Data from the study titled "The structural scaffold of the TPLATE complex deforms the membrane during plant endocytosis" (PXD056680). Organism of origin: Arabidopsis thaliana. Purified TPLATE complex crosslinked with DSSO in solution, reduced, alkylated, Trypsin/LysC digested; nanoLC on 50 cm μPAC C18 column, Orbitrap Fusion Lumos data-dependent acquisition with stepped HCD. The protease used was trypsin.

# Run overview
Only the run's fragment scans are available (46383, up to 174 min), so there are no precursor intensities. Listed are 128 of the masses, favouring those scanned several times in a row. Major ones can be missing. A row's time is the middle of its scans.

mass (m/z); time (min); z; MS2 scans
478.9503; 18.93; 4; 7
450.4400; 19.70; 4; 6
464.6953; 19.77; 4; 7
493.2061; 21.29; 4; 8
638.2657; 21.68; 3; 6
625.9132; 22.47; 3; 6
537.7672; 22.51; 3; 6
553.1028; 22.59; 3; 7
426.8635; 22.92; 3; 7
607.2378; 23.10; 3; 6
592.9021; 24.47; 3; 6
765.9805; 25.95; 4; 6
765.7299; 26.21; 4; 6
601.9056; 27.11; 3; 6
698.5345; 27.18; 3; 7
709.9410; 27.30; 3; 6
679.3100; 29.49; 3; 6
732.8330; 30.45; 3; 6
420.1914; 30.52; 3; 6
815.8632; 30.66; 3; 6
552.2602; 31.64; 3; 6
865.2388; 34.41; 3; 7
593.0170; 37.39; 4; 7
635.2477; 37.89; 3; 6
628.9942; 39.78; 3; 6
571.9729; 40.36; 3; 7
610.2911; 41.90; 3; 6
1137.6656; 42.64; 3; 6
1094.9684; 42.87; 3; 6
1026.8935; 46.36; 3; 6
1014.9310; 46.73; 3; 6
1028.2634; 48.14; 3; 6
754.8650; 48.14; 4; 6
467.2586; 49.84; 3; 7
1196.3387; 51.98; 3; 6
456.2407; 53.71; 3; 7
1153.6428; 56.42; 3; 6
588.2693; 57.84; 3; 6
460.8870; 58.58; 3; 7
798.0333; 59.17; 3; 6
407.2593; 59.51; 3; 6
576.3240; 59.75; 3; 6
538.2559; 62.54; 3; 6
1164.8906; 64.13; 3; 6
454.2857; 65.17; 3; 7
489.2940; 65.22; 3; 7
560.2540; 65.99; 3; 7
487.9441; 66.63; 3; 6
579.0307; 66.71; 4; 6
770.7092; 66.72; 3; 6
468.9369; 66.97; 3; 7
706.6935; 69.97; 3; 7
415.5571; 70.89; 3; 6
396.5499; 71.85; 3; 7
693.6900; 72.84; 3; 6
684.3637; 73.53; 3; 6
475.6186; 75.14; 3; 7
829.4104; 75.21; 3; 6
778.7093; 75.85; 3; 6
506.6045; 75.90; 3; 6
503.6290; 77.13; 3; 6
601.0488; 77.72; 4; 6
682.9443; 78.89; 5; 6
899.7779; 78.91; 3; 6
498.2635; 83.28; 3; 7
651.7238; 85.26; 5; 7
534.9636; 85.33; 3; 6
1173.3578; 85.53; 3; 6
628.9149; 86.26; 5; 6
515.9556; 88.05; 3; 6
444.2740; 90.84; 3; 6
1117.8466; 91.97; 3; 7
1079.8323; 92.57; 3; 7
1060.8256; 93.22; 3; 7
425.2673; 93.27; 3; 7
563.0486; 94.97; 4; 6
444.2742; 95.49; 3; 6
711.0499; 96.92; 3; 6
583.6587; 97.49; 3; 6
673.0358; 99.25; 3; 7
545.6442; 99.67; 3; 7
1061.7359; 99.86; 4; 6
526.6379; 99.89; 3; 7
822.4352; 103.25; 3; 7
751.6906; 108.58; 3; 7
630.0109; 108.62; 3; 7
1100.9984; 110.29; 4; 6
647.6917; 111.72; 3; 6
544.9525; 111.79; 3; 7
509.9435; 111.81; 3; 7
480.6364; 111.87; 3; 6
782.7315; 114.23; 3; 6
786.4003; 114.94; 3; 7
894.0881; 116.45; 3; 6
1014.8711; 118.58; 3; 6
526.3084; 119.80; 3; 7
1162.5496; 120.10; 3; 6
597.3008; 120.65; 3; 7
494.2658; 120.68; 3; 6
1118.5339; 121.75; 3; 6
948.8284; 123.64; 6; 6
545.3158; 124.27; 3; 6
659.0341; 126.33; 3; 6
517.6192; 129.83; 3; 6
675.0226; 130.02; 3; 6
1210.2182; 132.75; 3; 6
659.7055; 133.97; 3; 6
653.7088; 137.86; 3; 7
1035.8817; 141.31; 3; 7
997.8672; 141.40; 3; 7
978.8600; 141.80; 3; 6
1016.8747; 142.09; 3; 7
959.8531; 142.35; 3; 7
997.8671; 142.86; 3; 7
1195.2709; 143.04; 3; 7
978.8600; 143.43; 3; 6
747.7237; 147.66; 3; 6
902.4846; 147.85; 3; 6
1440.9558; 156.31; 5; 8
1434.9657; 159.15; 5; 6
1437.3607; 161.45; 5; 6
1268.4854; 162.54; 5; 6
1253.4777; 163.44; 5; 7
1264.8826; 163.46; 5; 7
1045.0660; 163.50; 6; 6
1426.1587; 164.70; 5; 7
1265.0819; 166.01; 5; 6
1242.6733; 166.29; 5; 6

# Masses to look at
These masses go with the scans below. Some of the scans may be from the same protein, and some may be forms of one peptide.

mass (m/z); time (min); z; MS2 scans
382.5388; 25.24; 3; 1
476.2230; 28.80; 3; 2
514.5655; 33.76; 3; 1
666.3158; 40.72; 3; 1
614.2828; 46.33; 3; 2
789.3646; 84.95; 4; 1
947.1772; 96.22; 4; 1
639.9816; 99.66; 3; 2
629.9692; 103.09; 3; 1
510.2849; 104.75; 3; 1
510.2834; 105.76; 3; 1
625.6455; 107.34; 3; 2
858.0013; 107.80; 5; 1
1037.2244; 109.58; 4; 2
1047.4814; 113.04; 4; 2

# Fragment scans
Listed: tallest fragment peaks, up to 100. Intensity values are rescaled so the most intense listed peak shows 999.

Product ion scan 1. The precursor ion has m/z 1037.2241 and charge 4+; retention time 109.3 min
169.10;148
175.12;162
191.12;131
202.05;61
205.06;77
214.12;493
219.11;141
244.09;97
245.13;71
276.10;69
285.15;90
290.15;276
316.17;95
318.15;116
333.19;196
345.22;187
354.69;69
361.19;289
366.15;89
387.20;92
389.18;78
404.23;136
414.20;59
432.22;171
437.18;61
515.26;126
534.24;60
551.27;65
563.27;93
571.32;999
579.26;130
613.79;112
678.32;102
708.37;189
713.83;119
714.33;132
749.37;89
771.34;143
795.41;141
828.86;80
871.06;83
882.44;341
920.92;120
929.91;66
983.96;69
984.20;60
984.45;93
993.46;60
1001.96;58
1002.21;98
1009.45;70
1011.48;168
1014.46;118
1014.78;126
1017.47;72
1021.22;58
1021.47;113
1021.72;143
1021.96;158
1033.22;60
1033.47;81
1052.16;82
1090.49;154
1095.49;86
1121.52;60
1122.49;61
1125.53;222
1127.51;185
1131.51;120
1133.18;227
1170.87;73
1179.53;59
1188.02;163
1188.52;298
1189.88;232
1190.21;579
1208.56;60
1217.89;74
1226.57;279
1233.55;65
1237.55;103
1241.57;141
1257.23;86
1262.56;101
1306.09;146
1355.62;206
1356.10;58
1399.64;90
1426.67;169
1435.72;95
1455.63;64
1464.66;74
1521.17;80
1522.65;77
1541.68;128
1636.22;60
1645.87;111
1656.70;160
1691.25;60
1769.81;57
Top hit: AAAFAM(+15.99)GLQDIDESVHVNAFSDALDDAETNESSHPEGIR
Reliability: 0.99
Lower-ranked matches: -
From: SH3 domain-containing protein (AXX17_At2g06100, A0A178VS05)
Fragment ions:
y1	175.12
internal-AF-CO	191.12
internal-M(+15.99)G	205.06
b3	214.12
internal-AF	219.11
internal-QD	244.09
internal-AM(+15.99)G	276.10
internal-VNA	285.15
internal-AAF	290.15
internal-M(+15.99)GL	318.15
a4	333.19
y3	345.22
y6^2+	354.69
b4	361.19
internal-FAM(+15.99)	366.15
internal-AM(+15.99)GL	389.18
a5	404.23
internal-GLQD	414.20
b5	432.22
internal-AFAM(+15.99)	437.18
b6-CH4SO	515.26
a6	551.27
y10^2+	563.27
y5	571.32
b6	579.26
y11^2+	613.79
y12^2+	678.32
y6	708.37
y13^2+	713.83
y13^2+ 13C	714.33
b8	749.37
y14^2+	771.34
y7	795.41
y15^2+	828.86
y24^3+	871.06
y8	882.44
y17^2+	920.92
y9-H2O	993.46
y9	1011.48
y28^3+	1014.46
precursor-CH4SO^4+	1021.22
precursor-CH4SO^4+ 13C	1021.47
precursor-CH4SO^4+ 13C2	1021.72
y19^2+	1021.96
y29^3+	1052.16
y30^3+	1090.49
y20^2+	1095.49
y21-NH3^2+	1122.49
y10	1125.53
y31^3+	1133.18
y32^3+	1170.87
y22-NH3^2+	1179.53
y22^2+	1188.02
y22^2+ 13C	1188.52
y33^3+	1189.88
y33^3+ 13C	1190.21
y11-H2O	1208.56
y11	1226.57
y23^2+	1237.55
y35^3+	1262.56
y24^2+	1306.09
y12	1355.62
y13	1426.67
y28^2+	1521.17
y14	1541.68
y15	1656.70
y16	1769.81

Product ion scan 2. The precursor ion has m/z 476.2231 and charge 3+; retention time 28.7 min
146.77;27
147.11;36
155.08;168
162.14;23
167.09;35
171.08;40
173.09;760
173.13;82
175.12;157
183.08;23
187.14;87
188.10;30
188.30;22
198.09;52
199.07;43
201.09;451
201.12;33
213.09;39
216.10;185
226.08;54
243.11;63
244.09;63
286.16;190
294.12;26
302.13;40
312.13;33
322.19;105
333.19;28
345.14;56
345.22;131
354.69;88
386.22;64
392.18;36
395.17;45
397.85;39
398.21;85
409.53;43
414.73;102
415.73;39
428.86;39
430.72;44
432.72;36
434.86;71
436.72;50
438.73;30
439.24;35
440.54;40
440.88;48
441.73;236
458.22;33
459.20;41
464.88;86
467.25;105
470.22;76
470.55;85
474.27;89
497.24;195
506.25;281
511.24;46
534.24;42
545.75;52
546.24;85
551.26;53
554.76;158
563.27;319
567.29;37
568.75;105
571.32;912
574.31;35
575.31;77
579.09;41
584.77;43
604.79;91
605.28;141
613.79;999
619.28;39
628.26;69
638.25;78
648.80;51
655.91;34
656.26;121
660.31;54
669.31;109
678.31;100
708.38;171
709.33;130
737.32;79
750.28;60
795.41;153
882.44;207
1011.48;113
Relative to scan 1, the neutral mass is about 2719.22 Da lighter. Recurring here: that scan's y6, y6^2+, y7, y8, y9, y10^2+, y11^2+ and y12^2+.
Top hit: AETNESSHPEGIR
Reliability: 0.99
Lower-ranked matches: -
From: SH3 domain-containing protein (AXX17_At2g06100, A0A178VS05)
Fragment ions:
a2	173.09
y1	175.12
b2-H2O	183.08
internal-TN-CO	188.10
internal-TN-H2O	198.09
b2	201.09
internal-TN	216.10
internal-NE-H2O	226.08
internal-NE	244.09
y5^2+	286.16
b3	302.13
internal-ETN	345.14
y3	345.22
y6^2+	354.69
y7^2+	398.21
y11^3+	409.53
y8-H2O^2+	432.72
y8^2+	441.73
precursor-H2O^3+	470.22
precursor-NH3^3+	470.55
y4	474.27
y9-H2O^2+	497.24
y9^2+	506.25
y10-NH3^2+	554.76
y10^2+	563.27
y5	571.32
y11-H2O^2+	604.79
y11-NH3^2+	605.28
y11^2+	613.79
y12-H2O^2+	669.31
y12^2+	678.31
y6	708.38
y7	795.41
y8	882.44
y9	1011.48

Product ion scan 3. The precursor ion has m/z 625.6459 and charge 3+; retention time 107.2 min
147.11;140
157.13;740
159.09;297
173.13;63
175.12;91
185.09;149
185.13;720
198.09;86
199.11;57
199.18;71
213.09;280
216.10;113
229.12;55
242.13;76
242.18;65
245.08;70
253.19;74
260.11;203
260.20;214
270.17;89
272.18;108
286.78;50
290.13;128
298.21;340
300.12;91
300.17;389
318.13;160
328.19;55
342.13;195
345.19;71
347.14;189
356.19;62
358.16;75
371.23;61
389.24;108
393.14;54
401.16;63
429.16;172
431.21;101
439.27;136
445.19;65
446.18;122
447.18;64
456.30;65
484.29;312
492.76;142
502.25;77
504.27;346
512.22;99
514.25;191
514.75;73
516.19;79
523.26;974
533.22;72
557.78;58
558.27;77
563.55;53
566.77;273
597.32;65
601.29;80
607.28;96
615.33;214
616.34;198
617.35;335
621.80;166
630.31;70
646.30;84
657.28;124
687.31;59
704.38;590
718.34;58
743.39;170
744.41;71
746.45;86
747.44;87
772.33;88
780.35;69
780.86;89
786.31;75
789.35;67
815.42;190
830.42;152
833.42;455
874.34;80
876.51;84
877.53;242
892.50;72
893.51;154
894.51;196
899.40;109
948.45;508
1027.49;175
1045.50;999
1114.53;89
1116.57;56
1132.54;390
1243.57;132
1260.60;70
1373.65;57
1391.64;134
Top hit: ALIWMQSPDESLDELK
Reliability: 0.99
Lower-ranked matches: -
From: SH3 domain-containing protein (AXX17_At2g06100, A0A178VS05)
Fragment ions:
y1	147.11
a2	157.13
imm(W)	159.09
internal-SP	185.09
b2	185.13
internal-QS-H2O	198.09
internal-PD	213.09
internal-QS	216.10
internal-LD	229.12
y2-H2O	242.18
internal-DE	245.08
internal-MQ	260.11
y2	260.20
internal-WM-CO	290.13
b3	298.21
internal-SPD	300.12
y5-H2O^2+	300.17
internal-WM	318.13
internal-PDE	342.13
internal-MQS	347.14
internal-LDE	358.16
y3-H2O	371.23
y3	389.24
internal-SPDE	429.16
internal-IWM	431.21
internal-DESL	445.19
internal-WMQ	446.18
a4	456.30
b4	484.29
y4	504.27
y9-H2O^2+	514.25
y9-NH3^2+	514.75
y9^2+	523.26
internal-WMQS	533.22
y10^2+	566.77
b5-H2O	597.32
b5	615.33
y5	617.35
y11-H2O^2+	621.80
y12-H2O^2+	687.31
y6	704.38
b6	743.39
y13-H2O^2+	780.35
y13^2+	789.35
y7-H2O	815.42
b7	830.42
y7	833.42
y8	948.45
y9-H2O	1027.49
y9	1045.50
y10-H2O	1114.53
y10	1132.54
y11-NH3	1243.57
y11	1260.60
y12	1391.64

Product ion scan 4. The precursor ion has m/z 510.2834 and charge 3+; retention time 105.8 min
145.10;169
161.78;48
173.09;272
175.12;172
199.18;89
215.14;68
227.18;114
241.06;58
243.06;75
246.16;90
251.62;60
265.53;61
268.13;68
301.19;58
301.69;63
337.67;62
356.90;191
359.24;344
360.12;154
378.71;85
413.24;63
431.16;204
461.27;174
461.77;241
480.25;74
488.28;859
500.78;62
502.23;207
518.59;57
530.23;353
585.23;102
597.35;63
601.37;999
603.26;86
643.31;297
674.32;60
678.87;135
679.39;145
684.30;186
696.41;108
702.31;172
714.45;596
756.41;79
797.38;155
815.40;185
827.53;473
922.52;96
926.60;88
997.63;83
Top hit: ATPDM(+15.99)AVILLEIAR
Reliability: 0.98
Lower-ranked matches: -
From: SH3 domain-containing protein (AXX17_At2g06100, A0A178VS05)
Fragment ions:
a2	145.10
b2	173.09
y1	175.12
internal-IL-CO	199.18
internal-IL	227.18
y2	246.16
y5^2+	301.19
y3	359.24
internal-PDM(+15.99)	360.12
internal-PDM(+15.99)A	431.16
y4	488.28
internal-PDM(+15.99)AV	530.23
b6-H2O	585.23
y5	601.37
internal-PDM(+15.99)AVI	643.31
y12^2+	678.87
b7-H2O	684.30
b7	702.31
y6	714.45
b8-H2O	797.38
b8	815.40
y7	827.53
y8	926.60
y9	997.63

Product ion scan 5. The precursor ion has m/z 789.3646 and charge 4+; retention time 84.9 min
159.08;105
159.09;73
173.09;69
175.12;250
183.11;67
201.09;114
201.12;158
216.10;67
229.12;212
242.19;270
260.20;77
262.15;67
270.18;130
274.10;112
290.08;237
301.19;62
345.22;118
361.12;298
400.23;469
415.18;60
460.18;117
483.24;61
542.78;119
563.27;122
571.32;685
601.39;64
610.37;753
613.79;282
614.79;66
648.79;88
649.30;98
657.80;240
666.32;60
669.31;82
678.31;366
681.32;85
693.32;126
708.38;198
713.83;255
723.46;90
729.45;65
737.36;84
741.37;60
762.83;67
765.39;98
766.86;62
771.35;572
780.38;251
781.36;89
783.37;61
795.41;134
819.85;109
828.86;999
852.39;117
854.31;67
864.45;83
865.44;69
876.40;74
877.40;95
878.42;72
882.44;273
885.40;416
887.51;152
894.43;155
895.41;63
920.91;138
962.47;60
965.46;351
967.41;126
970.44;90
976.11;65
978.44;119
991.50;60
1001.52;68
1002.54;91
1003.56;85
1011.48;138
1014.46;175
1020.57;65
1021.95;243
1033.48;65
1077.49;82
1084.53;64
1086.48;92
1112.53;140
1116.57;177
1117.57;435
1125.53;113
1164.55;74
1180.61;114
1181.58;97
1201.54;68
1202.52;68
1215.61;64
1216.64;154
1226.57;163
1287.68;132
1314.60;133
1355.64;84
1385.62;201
Compared with scan 2, this peptide measures about 1727.78 Da heavier. Recurring here: scan 2's y5, y6, y7, y8, y9, y10^2+, y11^2+ and y12^2+.
Top hit: IDESVHVNAFSDALDDAETNESSHPEGIR
Reliability: 0.99
Lower-ranked matches: -
From: SH3 domain-containing protein (AXX17_At2g06100, A0A178VS05)
Fragment ions:
internal-AE-CO	173.09
y1	175.12
internal-AE	201.09
a2	201.12
internal-TN	216.10
b2	229.12
internal-SDA	274.10
y3	345.22
internal-DALD	415.18
b9^2+	483.24
y10^2+	563.27
y5	571.32
y11^2+	613.79
b12-H2O^2+	648.79
b12-NH3^2+	649.30
b12^2+	657.80
y12-H2O^2+	669.31
y12^2+	678.31
b6	681.32
b13^2+	693.32
y6	708.38
y13^2+	713.83
y14-NH3^2+	762.83
y14^2+	771.35
b7	780.38
y7	795.41
y15-H2O^2+	819.85
y15^2+	828.86
y16-H2O^2+	876.40
b8-NH3	877.40
y8	882.44
y16^2+	885.40
b8	894.43
y17^2+	920.91
b9	965.46
y27^3+	976.11
y18^2+	978.44
y9	1011.48
y28^3+	1014.46
y19^2+	1021.95
y20-H2O^2+	1086.48
b10	1112.53
y10	1125.53
y11	1226.57
b12	1314.60
b13	1385.62

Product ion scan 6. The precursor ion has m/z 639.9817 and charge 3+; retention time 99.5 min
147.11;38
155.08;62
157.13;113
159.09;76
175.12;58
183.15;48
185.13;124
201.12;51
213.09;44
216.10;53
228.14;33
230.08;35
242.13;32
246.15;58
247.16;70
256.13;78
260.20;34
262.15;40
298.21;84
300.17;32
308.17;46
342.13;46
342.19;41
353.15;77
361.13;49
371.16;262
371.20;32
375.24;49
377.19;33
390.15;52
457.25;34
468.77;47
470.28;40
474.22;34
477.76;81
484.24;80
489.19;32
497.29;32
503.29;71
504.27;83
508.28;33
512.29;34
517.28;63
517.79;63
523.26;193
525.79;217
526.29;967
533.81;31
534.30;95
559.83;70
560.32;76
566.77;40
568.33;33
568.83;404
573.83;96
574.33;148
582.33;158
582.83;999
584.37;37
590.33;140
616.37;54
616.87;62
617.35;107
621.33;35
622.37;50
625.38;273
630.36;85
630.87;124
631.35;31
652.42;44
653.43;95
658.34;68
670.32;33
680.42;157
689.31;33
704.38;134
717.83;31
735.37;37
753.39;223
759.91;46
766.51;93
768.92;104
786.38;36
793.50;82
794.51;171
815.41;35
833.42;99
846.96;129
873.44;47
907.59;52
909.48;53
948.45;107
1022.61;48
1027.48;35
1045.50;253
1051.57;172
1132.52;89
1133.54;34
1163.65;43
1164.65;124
Top hit: unassigned

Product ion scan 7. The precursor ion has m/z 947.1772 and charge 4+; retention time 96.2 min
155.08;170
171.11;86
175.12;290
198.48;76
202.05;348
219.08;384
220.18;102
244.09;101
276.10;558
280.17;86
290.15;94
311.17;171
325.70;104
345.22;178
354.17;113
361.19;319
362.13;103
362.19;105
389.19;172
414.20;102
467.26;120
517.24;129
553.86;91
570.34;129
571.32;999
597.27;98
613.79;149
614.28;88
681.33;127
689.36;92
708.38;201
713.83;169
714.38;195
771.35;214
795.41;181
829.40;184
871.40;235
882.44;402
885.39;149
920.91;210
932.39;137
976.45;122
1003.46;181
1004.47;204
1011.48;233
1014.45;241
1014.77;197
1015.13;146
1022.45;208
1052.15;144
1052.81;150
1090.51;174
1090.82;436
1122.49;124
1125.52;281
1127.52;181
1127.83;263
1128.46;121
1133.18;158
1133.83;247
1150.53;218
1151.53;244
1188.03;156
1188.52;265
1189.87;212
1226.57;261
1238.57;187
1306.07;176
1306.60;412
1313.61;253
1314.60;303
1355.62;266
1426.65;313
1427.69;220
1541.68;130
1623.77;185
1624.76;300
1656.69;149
Against scan 1, this peptide measures about 360.19 Da lighter. The peaks in common include scan 1's y15, y17^2+, y22^2+, y24^2+, y28^3+, y29^3+, y31^3+ and y33^3+. Shifted by that mass: scan 1's b6 to 219.08 (b2 here), b8 to 389.19 (b4 here).
Top hit: AM(+15.99)GLQDIDESVHVNAFSDALDDAETNESSHPEGIR
Reliability: 0.99
Lower-ranked matches: -
From: SH3 domain-containing protein (AXX17_At2g06100, A0A178VS05)
Fragment ions:
b2-CH4SO	155.08
internal-GL	171.11
y1	175.12
b2	219.08
internal-QD	244.09
b3	276.10
y3	345.22
a4	361.19
b4	389.19
internal-GLQD	414.20
b5	517.24
y5	571.32
y11^2+	613.79
y17^3+	614.28
y6	708.38
y13^2+	713.83
y14^2+	771.35
y7	795.41
y8	882.44
y16^2+	885.39
y17^2+	920.91
y9	1011.48
y28^3+	1014.45
y29^3+	1052.15
y21-NH3^2+	1122.49
y10	1125.52
y31^3+	1133.18
y22^2+	1188.03
y22^2+ 13C	1188.52
y33^3+	1189.87
y11	1226.57
y24^2+	1306.07
y12	1355.62
y13	1426.65
y14	1541.68
y15	1656.69

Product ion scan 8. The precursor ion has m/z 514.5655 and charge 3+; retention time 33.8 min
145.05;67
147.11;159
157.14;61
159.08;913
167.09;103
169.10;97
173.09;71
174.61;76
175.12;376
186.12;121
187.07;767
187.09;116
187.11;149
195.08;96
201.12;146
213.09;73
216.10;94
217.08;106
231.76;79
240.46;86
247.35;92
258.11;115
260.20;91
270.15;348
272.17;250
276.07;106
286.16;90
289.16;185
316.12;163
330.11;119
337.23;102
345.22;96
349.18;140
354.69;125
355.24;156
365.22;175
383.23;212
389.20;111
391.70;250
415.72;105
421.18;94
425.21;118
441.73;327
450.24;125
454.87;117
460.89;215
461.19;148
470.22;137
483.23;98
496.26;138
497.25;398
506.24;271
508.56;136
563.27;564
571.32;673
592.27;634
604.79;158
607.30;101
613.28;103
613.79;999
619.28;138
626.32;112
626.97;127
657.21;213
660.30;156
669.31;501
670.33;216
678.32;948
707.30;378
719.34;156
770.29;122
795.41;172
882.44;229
Relative to scan 2, the neutral mass is about 115.03 Da heavier. Recurring here: scan 2's y6^2+, y7, y8, y8^2+, y9^2+, y10^2+, y11^2+ and y12^2+. Shifted by that mass: that scan's b2 to 316.12 (b3 here).
Top hit: DAETNESSHPEGIR
Reliability: 0.99
Lower-ranked matches: -
From: SH3 domain-containing protein (AXX17_At2g06100, A0A178VS05)
Fragment ions:
a2	159.08
y1	175.12
b2	187.07
internal-TN	216.10
internal-ES	217.08
y5^2+	286.16
b3	316.12
y3	345.22
y6^2+	354.69
y8^2+	441.73
y9-H2O^2+	497.25
y9^2+	506.24
precursor-H2O^3+	508.56
y10^2+	563.27
y5	571.32
y11-H2O^2+	604.79
y11^2+	613.79
y12-H2O^2+	669.31
y12^2+	678.32
y7	795.41
y8	882.44

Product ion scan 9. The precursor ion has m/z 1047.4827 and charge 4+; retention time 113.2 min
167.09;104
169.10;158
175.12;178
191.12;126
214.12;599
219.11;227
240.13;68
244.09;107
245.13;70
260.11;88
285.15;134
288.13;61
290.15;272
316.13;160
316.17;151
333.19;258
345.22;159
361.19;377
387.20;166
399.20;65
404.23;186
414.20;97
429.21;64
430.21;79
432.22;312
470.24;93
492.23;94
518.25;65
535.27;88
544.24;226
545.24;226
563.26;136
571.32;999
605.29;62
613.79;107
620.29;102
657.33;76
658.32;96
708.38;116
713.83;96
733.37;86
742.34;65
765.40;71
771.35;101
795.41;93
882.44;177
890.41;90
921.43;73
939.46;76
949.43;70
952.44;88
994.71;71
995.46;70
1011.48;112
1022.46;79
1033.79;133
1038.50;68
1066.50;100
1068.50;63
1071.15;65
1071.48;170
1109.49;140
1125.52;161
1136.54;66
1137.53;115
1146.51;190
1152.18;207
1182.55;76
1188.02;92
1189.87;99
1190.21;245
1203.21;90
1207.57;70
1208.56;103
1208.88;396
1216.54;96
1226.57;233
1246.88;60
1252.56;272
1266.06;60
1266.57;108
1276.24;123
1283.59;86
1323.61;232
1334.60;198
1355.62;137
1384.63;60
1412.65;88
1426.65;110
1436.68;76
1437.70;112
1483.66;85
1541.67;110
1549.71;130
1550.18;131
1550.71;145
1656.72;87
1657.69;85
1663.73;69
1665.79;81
Top hit: not identified

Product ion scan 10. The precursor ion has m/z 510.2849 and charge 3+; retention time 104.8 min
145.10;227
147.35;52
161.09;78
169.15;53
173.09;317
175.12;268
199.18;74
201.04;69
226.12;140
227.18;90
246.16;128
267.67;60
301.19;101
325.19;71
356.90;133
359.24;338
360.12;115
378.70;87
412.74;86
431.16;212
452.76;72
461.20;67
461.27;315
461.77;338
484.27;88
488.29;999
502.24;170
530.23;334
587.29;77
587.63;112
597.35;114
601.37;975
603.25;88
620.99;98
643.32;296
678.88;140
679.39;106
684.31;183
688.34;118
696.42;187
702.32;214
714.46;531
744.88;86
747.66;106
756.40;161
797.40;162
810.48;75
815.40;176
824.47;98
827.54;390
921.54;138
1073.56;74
Same precursor as scan 4. Shared peaks include that scan's y2, y3, y4, y5, y5^2+, y6, y7 and y12^2+.
Top hit: ATPDM(+15.99)AVILLEIAR
Reliability: 0.99
Lower-ranked matches: -
From: SH3 domain-containing protein (AXX17_At2g06100, A0A178VS05)
Fragment ions:
a2	145.10
b2	173.09
y1	175.12
internal-IL-CO	199.18
internal-IL	227.18
y2	246.16
y5^2+	301.19
y3	359.24
internal-PDM(+15.99)	360.12
internal-PDM(+15.99)A	431.16
y4	488.29
internal-PDM(+15.99)AV	530.23
y5	601.37
b6	603.25
internal-PDM(+15.99)AVI	643.32
y12^2+	678.88
b7-H2O	684.31
b7	702.32
y6	714.46
b8-H2O	797.40
b8	815.40
y7	827.54

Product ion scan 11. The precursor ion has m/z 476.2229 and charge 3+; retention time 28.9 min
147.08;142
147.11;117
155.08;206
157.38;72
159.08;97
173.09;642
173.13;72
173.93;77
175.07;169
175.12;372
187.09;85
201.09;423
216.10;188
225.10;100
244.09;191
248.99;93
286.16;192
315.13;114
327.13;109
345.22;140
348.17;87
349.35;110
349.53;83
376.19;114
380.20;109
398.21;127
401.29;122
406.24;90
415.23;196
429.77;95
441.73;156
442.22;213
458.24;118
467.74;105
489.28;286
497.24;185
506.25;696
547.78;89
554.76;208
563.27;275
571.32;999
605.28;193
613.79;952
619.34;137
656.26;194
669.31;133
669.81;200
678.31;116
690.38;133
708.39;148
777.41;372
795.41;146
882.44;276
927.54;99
The same precursor as scan 2 and at about the same time. Recurring here: that scan's y7, y7^2+, y8, y8^2+, y9^2+, y10^2+, y11^2+ and y12^2+.
Top hit: AETNESSHPEGIR
Reliability: 0.99
Lower-ranked matches: -
From: SH3 domain-containing protein (AXX17_At2g06100, A0A178VS05)
Fragment ions:
internal-SS-CO	147.08
a2	173.09
internal-SS	175.07
y1	175.12
b2	201.09
internal-TN	216.10
internal-SH	225.10
internal-NE	244.09
y5^2+	286.16
y3	345.22
y7^2+	398.21
y8^2+	441.73
y9-H2O^2+	497.24
y9^2+	506.25
y10-NH3^2+	554.76
y10^2+	563.27
y5	571.32
y11-NH3^2+	605.28
y11^2+	613.79
y12-H2O^2+	669.31
y12-NH3^2+	669.81
y12^2+	678.31
y6-H2O	690.38
y6	708.39
y7-H2O	777.41
y7	795.41
y8	882.44

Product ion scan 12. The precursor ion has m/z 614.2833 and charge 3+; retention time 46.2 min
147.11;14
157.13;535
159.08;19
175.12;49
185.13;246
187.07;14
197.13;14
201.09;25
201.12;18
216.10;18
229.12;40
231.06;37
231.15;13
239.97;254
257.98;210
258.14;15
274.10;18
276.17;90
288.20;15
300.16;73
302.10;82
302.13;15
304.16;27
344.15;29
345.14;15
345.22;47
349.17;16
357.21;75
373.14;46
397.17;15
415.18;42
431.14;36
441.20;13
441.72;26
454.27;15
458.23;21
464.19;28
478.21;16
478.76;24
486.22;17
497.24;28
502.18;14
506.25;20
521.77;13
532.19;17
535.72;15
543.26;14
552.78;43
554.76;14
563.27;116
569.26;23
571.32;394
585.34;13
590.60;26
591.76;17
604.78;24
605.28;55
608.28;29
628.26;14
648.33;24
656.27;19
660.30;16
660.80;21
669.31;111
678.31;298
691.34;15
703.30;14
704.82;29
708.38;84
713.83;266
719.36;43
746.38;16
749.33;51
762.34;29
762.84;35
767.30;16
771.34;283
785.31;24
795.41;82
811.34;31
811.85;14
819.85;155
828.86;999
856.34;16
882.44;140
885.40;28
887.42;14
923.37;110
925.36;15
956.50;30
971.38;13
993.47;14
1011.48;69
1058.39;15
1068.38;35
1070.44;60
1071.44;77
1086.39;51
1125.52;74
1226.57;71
Relative to scan 8, this peptide measures about 299.15 Da heavier. Shared peaks include that scan's y3, y5, y7, y8, y8^2+, y9^2+, y10^2+ and y12^2+. Moved by the same mass: scan 8's b2 to 486.22 (b5 here).
Top hit: ALDDAETNESSHPEGIR
Reliability: 0.99
Lower-ranked matches: -
From: SH3 domain-containing protein (AXX17_At2g06100, A0A178VS05)
Fragment ions:
a2	157.13
internal-DA-CO	159.08
y1	175.12
b2	185.13
internal-DA	187.07
internal-AE	201.09
internal-LD-CO	201.12
internal-TN	216.10
internal-LD	229.12
internal-DD	231.06
y2	288.20
b3	300.16
internal-DDA	302.10
internal-AET	302.13
internal-LDD	344.15
internal-ETN	345.14
y3	345.22
b4-H2O	397.17
b4	415.18
internal-DDAE	431.14
y8^2+	441.72
b5	486.22
y9-H2O^2+	497.24
y9^2+	506.25
y10^2+	563.27
y5	571.32
y16^3+	590.60
y11-H2O^2+	604.78
precursor-H2O^3+	608.28
y12-H2O^2+	669.31
y12^2+	678.31
y13-H2O^2+	704.82
y6	708.38
y13^2+	713.83
y14-H2O^2+	762.34
y14-NH3^2+	762.84
y14^2+	771.34
y7	795.41
y15-H2O^2+	819.85
y15^2+	828.86
y8	882.44
y16^2+	885.40
y9-H2O	993.47
y9	1011.48
y10	1125.52
y11	1226.57

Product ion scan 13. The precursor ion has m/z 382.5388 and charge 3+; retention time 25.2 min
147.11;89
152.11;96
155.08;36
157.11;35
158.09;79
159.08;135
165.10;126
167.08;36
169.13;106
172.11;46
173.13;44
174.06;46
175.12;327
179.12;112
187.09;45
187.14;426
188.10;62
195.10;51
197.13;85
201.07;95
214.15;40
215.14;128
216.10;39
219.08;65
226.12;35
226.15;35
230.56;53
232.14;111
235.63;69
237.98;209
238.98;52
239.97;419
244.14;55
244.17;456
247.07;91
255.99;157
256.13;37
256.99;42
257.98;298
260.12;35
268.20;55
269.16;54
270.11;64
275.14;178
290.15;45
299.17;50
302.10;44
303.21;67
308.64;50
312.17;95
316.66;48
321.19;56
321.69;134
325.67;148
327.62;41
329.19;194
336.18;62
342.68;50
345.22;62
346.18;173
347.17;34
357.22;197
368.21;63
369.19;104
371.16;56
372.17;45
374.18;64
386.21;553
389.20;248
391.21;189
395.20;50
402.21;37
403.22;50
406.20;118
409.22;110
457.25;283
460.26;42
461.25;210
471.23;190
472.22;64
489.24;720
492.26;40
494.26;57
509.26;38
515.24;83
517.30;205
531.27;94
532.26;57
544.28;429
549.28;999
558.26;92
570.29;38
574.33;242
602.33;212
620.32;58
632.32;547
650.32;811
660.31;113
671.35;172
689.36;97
Top hit: (+57.02)-RTSSISAGPGR
Reliability: 0.50
Lower-ranked matches: something unlisted 0.50
From: SH3 domain-containing protein (AXX17_At2g06100, A0A178VS05), if the peptide is right
Fragment ions:
y1-H2O	157.11
b2^2+	158.09
y3^2+	165.10
y1	175.12
internal-SAG	216.10
internal-AGP	226.12
y2	232.14
y3-NH3	312.17
y3	329.19
b6-H2O^2+	336.18
y4-NH3	369.19
y4	386.21
b3	402.21
y5	457.25
a4	461.25
b4-H2O	471.23
b4	489.24
y6	544.28
a5	574.33
b5	602.33
b6-H2O	671.35
b6	689.36

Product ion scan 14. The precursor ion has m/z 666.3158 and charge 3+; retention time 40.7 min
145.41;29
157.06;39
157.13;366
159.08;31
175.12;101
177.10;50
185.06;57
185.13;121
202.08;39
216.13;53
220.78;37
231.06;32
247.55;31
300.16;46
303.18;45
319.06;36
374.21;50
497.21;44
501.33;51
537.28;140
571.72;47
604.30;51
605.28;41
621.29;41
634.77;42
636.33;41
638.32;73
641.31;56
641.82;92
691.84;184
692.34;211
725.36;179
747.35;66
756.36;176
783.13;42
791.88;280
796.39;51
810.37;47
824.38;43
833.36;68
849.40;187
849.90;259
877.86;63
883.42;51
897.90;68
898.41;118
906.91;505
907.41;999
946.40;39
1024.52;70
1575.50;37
Compared with scan 12, this peptide measures about 156.10 Da heavier. Shared peaks include scan 12's b2, b3 and y1. Shifted by that mass, divided by the ion's charge: scan 12's y3 to 501.33 (y4 here), y10^2+ to 641.31 (y11^2+ here), y12^2+ to 756.36 (y13^2+ here), y13^2+ to 791.88 (y14^2+ here), y14^2+ to 849.40 (y15^2+ here).
Top hit: ALDDAETNESSHPEGIRR
Reliability: 0.90
Lower-ranked matches: -
From: SH3 domain-containing protein (AXX17_At2g06100, A0A178VS05)
Fragment ions:
a2	157.13
y1	175.12
b2	185.13
internal-DD	231.06
b3	300.16
y4	501.33
y11^2+	641.31
y12^2+	691.84
y12^2+ 13C	692.34
y13-H2O^2+	747.35
y13^2+	756.36
y14^2+	791.88
y15^2+	849.40
y15^2+ 13C	849.90
y16-H2O^2+	897.90
y16-NH3^2+	898.41
y16^2+	906.91
y16^2+ 13C	907.41

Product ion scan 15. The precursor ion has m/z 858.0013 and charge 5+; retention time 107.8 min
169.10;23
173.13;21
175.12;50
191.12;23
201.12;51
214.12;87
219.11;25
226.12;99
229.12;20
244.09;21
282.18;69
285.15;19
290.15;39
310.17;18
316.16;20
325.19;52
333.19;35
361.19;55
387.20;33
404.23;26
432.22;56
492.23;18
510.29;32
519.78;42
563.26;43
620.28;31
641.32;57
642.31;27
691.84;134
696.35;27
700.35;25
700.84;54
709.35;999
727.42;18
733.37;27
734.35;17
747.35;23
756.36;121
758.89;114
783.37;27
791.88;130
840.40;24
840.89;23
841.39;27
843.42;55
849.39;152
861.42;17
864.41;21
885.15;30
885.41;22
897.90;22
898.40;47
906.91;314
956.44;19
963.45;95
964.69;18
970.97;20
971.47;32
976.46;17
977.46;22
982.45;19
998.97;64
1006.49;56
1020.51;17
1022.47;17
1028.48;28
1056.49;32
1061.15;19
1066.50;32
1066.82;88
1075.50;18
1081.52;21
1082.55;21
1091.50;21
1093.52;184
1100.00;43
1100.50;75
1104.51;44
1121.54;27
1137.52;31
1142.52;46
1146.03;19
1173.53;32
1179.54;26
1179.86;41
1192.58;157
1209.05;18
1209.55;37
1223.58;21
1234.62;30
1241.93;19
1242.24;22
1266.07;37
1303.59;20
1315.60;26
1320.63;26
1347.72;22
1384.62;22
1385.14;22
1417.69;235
Compared with scan 14, this peptide measures about 2289.04 Da heavier. Shared peaks include that scan's y1, y11^2+, y12^2+, y13^2+, y14^2+, y15^2+ and y16^2+.
Top hit: AAAFAMGLQDIDESVHVNAFSDALDDAETNESSHPEGIRR
Reliability: 0.99
Lower-ranked matches: -
From: SH3 domain-containing protein (AXX17_At2g06100, A0A178VS05)
Fragment ions:
y1	175.12
b3	214.12
internal-VNA	285.15
internal-AAF	290.15
a4	333.19
b4	361.19
a5	404.23
b5	432.22
y9^2+	519.78
b6	563.26
b7	620.28
y11^2+	641.32
y12^2+	691.84
y6	727.42
b8	733.37
y13-H2O^2+	747.35
y13^2+	756.36
y14-NH3^2+	783.37
y14^2+	791.88
y15-NH3^2+	840.89
y15-NH3^2+ 13C	841.39
b9-H2O	843.42
y15^2+	849.39
b9	861.42
y16-H2O^2+	897.90
y16-NH3^2+	898.40
y16^2+	906.91
y17^2+	963.45
b19^2+	970.97
b19^2+ 13C	971.47
b10	976.46
y18^2+	998.97
y19^2+	1056.49
y20-NH3^2+	1091.50
y20^2+	1100.00
y20^2+ 13C	1100.50
y31^3+	1142.52
y21^2+	1173.53
y22^2+	1209.05
y22^2+ 13C	1209.55
y23^2+	1266.07
y24^2+	1315.60

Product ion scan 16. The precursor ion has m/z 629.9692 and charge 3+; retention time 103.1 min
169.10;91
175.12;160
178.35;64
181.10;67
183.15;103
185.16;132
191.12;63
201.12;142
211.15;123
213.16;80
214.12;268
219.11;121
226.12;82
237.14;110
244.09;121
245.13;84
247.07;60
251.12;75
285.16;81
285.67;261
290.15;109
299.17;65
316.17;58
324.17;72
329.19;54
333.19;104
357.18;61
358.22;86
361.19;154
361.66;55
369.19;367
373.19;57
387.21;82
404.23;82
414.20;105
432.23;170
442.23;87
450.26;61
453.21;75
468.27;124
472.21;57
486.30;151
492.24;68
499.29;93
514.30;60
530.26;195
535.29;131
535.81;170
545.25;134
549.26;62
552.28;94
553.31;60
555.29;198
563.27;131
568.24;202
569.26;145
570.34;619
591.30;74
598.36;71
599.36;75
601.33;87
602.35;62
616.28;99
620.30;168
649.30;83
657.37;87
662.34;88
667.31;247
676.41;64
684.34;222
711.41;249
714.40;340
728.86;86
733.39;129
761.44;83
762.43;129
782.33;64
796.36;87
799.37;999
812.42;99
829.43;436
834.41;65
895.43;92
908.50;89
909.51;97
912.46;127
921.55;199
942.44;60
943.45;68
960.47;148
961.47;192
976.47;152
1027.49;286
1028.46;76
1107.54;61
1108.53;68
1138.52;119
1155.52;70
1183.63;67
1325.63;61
Against scan 15, the neutral mass is about 2398.08 Da lighter. Shared peaks include that scan's b3, b4, b5, b6, b7, b8 and b10.
Top hit: AAAFAMGLQDIDESVHVN
Reliability: 0.99
Lower-ranked matches: -
From: SH3 domain-containing protein (AXX17_At2g06100, A0A178VS05)
Fragment ions:
b3	214.12
y4-NH3^2+	226.12
internal-SVH	324.17
a4	333.19
b4	361.19
y3	369.19
a5	404.23
internal-GLQD	414.20
b5	432.23
y4	468.27
internal-QDID	472.21
b6-H2O	545.25
y5	555.29
b6	563.27
y10-H2O^2+	569.26
b7	620.30
y6-NH3	667.31
y6	684.34
y13^2+	728.86
b8	733.39
y7-NH3	782.33
y7	799.37
y8-NH3	895.43
y8	912.46
b10	976.47
y9	1027.49
y10-NH3	1138.52
y10	1155.52
y12	1325.63

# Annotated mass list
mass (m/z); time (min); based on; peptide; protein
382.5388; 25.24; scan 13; (+57.02)-RTSSISAGPGR (uncertain); SH3 domain-containing protein (A0A178VS05), if the peptide is right
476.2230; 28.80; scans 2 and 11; AETNESSHPEGIR; SH3 domain-containing protein (A0A178VS05)
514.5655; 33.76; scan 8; DAETNESSHPEGIR; SH3 domain-containing protein (A0A178VS05)
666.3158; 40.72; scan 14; ALDDAETNESSHPEGIRR; SH3 domain-containing protein (A0A178VS05)
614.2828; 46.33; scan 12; ALDDAETNESSHPEGIR; SH3 domain-containing protein (A0A178VS05)
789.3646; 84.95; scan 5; IDESVHVNAFSDALDDAETNESSHPEGIR; SH3 domain-containing protein (A0A178VS05)
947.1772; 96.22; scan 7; AM(+15.99)GLQDIDESVHVNAFSDALDDAETNESSHPEGIR; SH3 domain-containing protein (A0A178VS05)
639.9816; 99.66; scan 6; unknown; -
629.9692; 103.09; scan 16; AAAFAMGLQDIDESVHVN; SH3 domain-containing protein (A0A178VS05)
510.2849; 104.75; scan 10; ATPDM(+15.99)AVILLEIAR; SH3 domain-containing protein (A0A178VS05)
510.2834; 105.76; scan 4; ATPDM(+15.99)AVILLEIAR; SH3 domain-containing protein (A0A178VS05)
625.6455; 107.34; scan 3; ALIWMQSPDESLDELK; SH3 domain-containing protein (A0A178VS05)
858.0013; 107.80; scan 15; AAAFAMGLQDIDESVHVNAFSDALDDAETNESSHPEGIRR; SH3 domain-containing protein (A0A178VS05)
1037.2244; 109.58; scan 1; AAAFAM(+15.99)GLQDIDESVHVNAFSDALDDAETNESSHPEGIR; SH3 domain-containing protein (A0A178VS05)
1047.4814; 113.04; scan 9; unknown; -

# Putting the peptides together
- Scans 1, 2, 3, 4, 5, 7, 8, 10, 11, 12, 14, 15 and 16: 11 peptides of SH3 domain-containing protein (AXX17_At2g06100, A0A178VS05). These scans cover residues 499-538, 581-596 and 626-639 of its 1196 residues. Scan 13 may belong here too.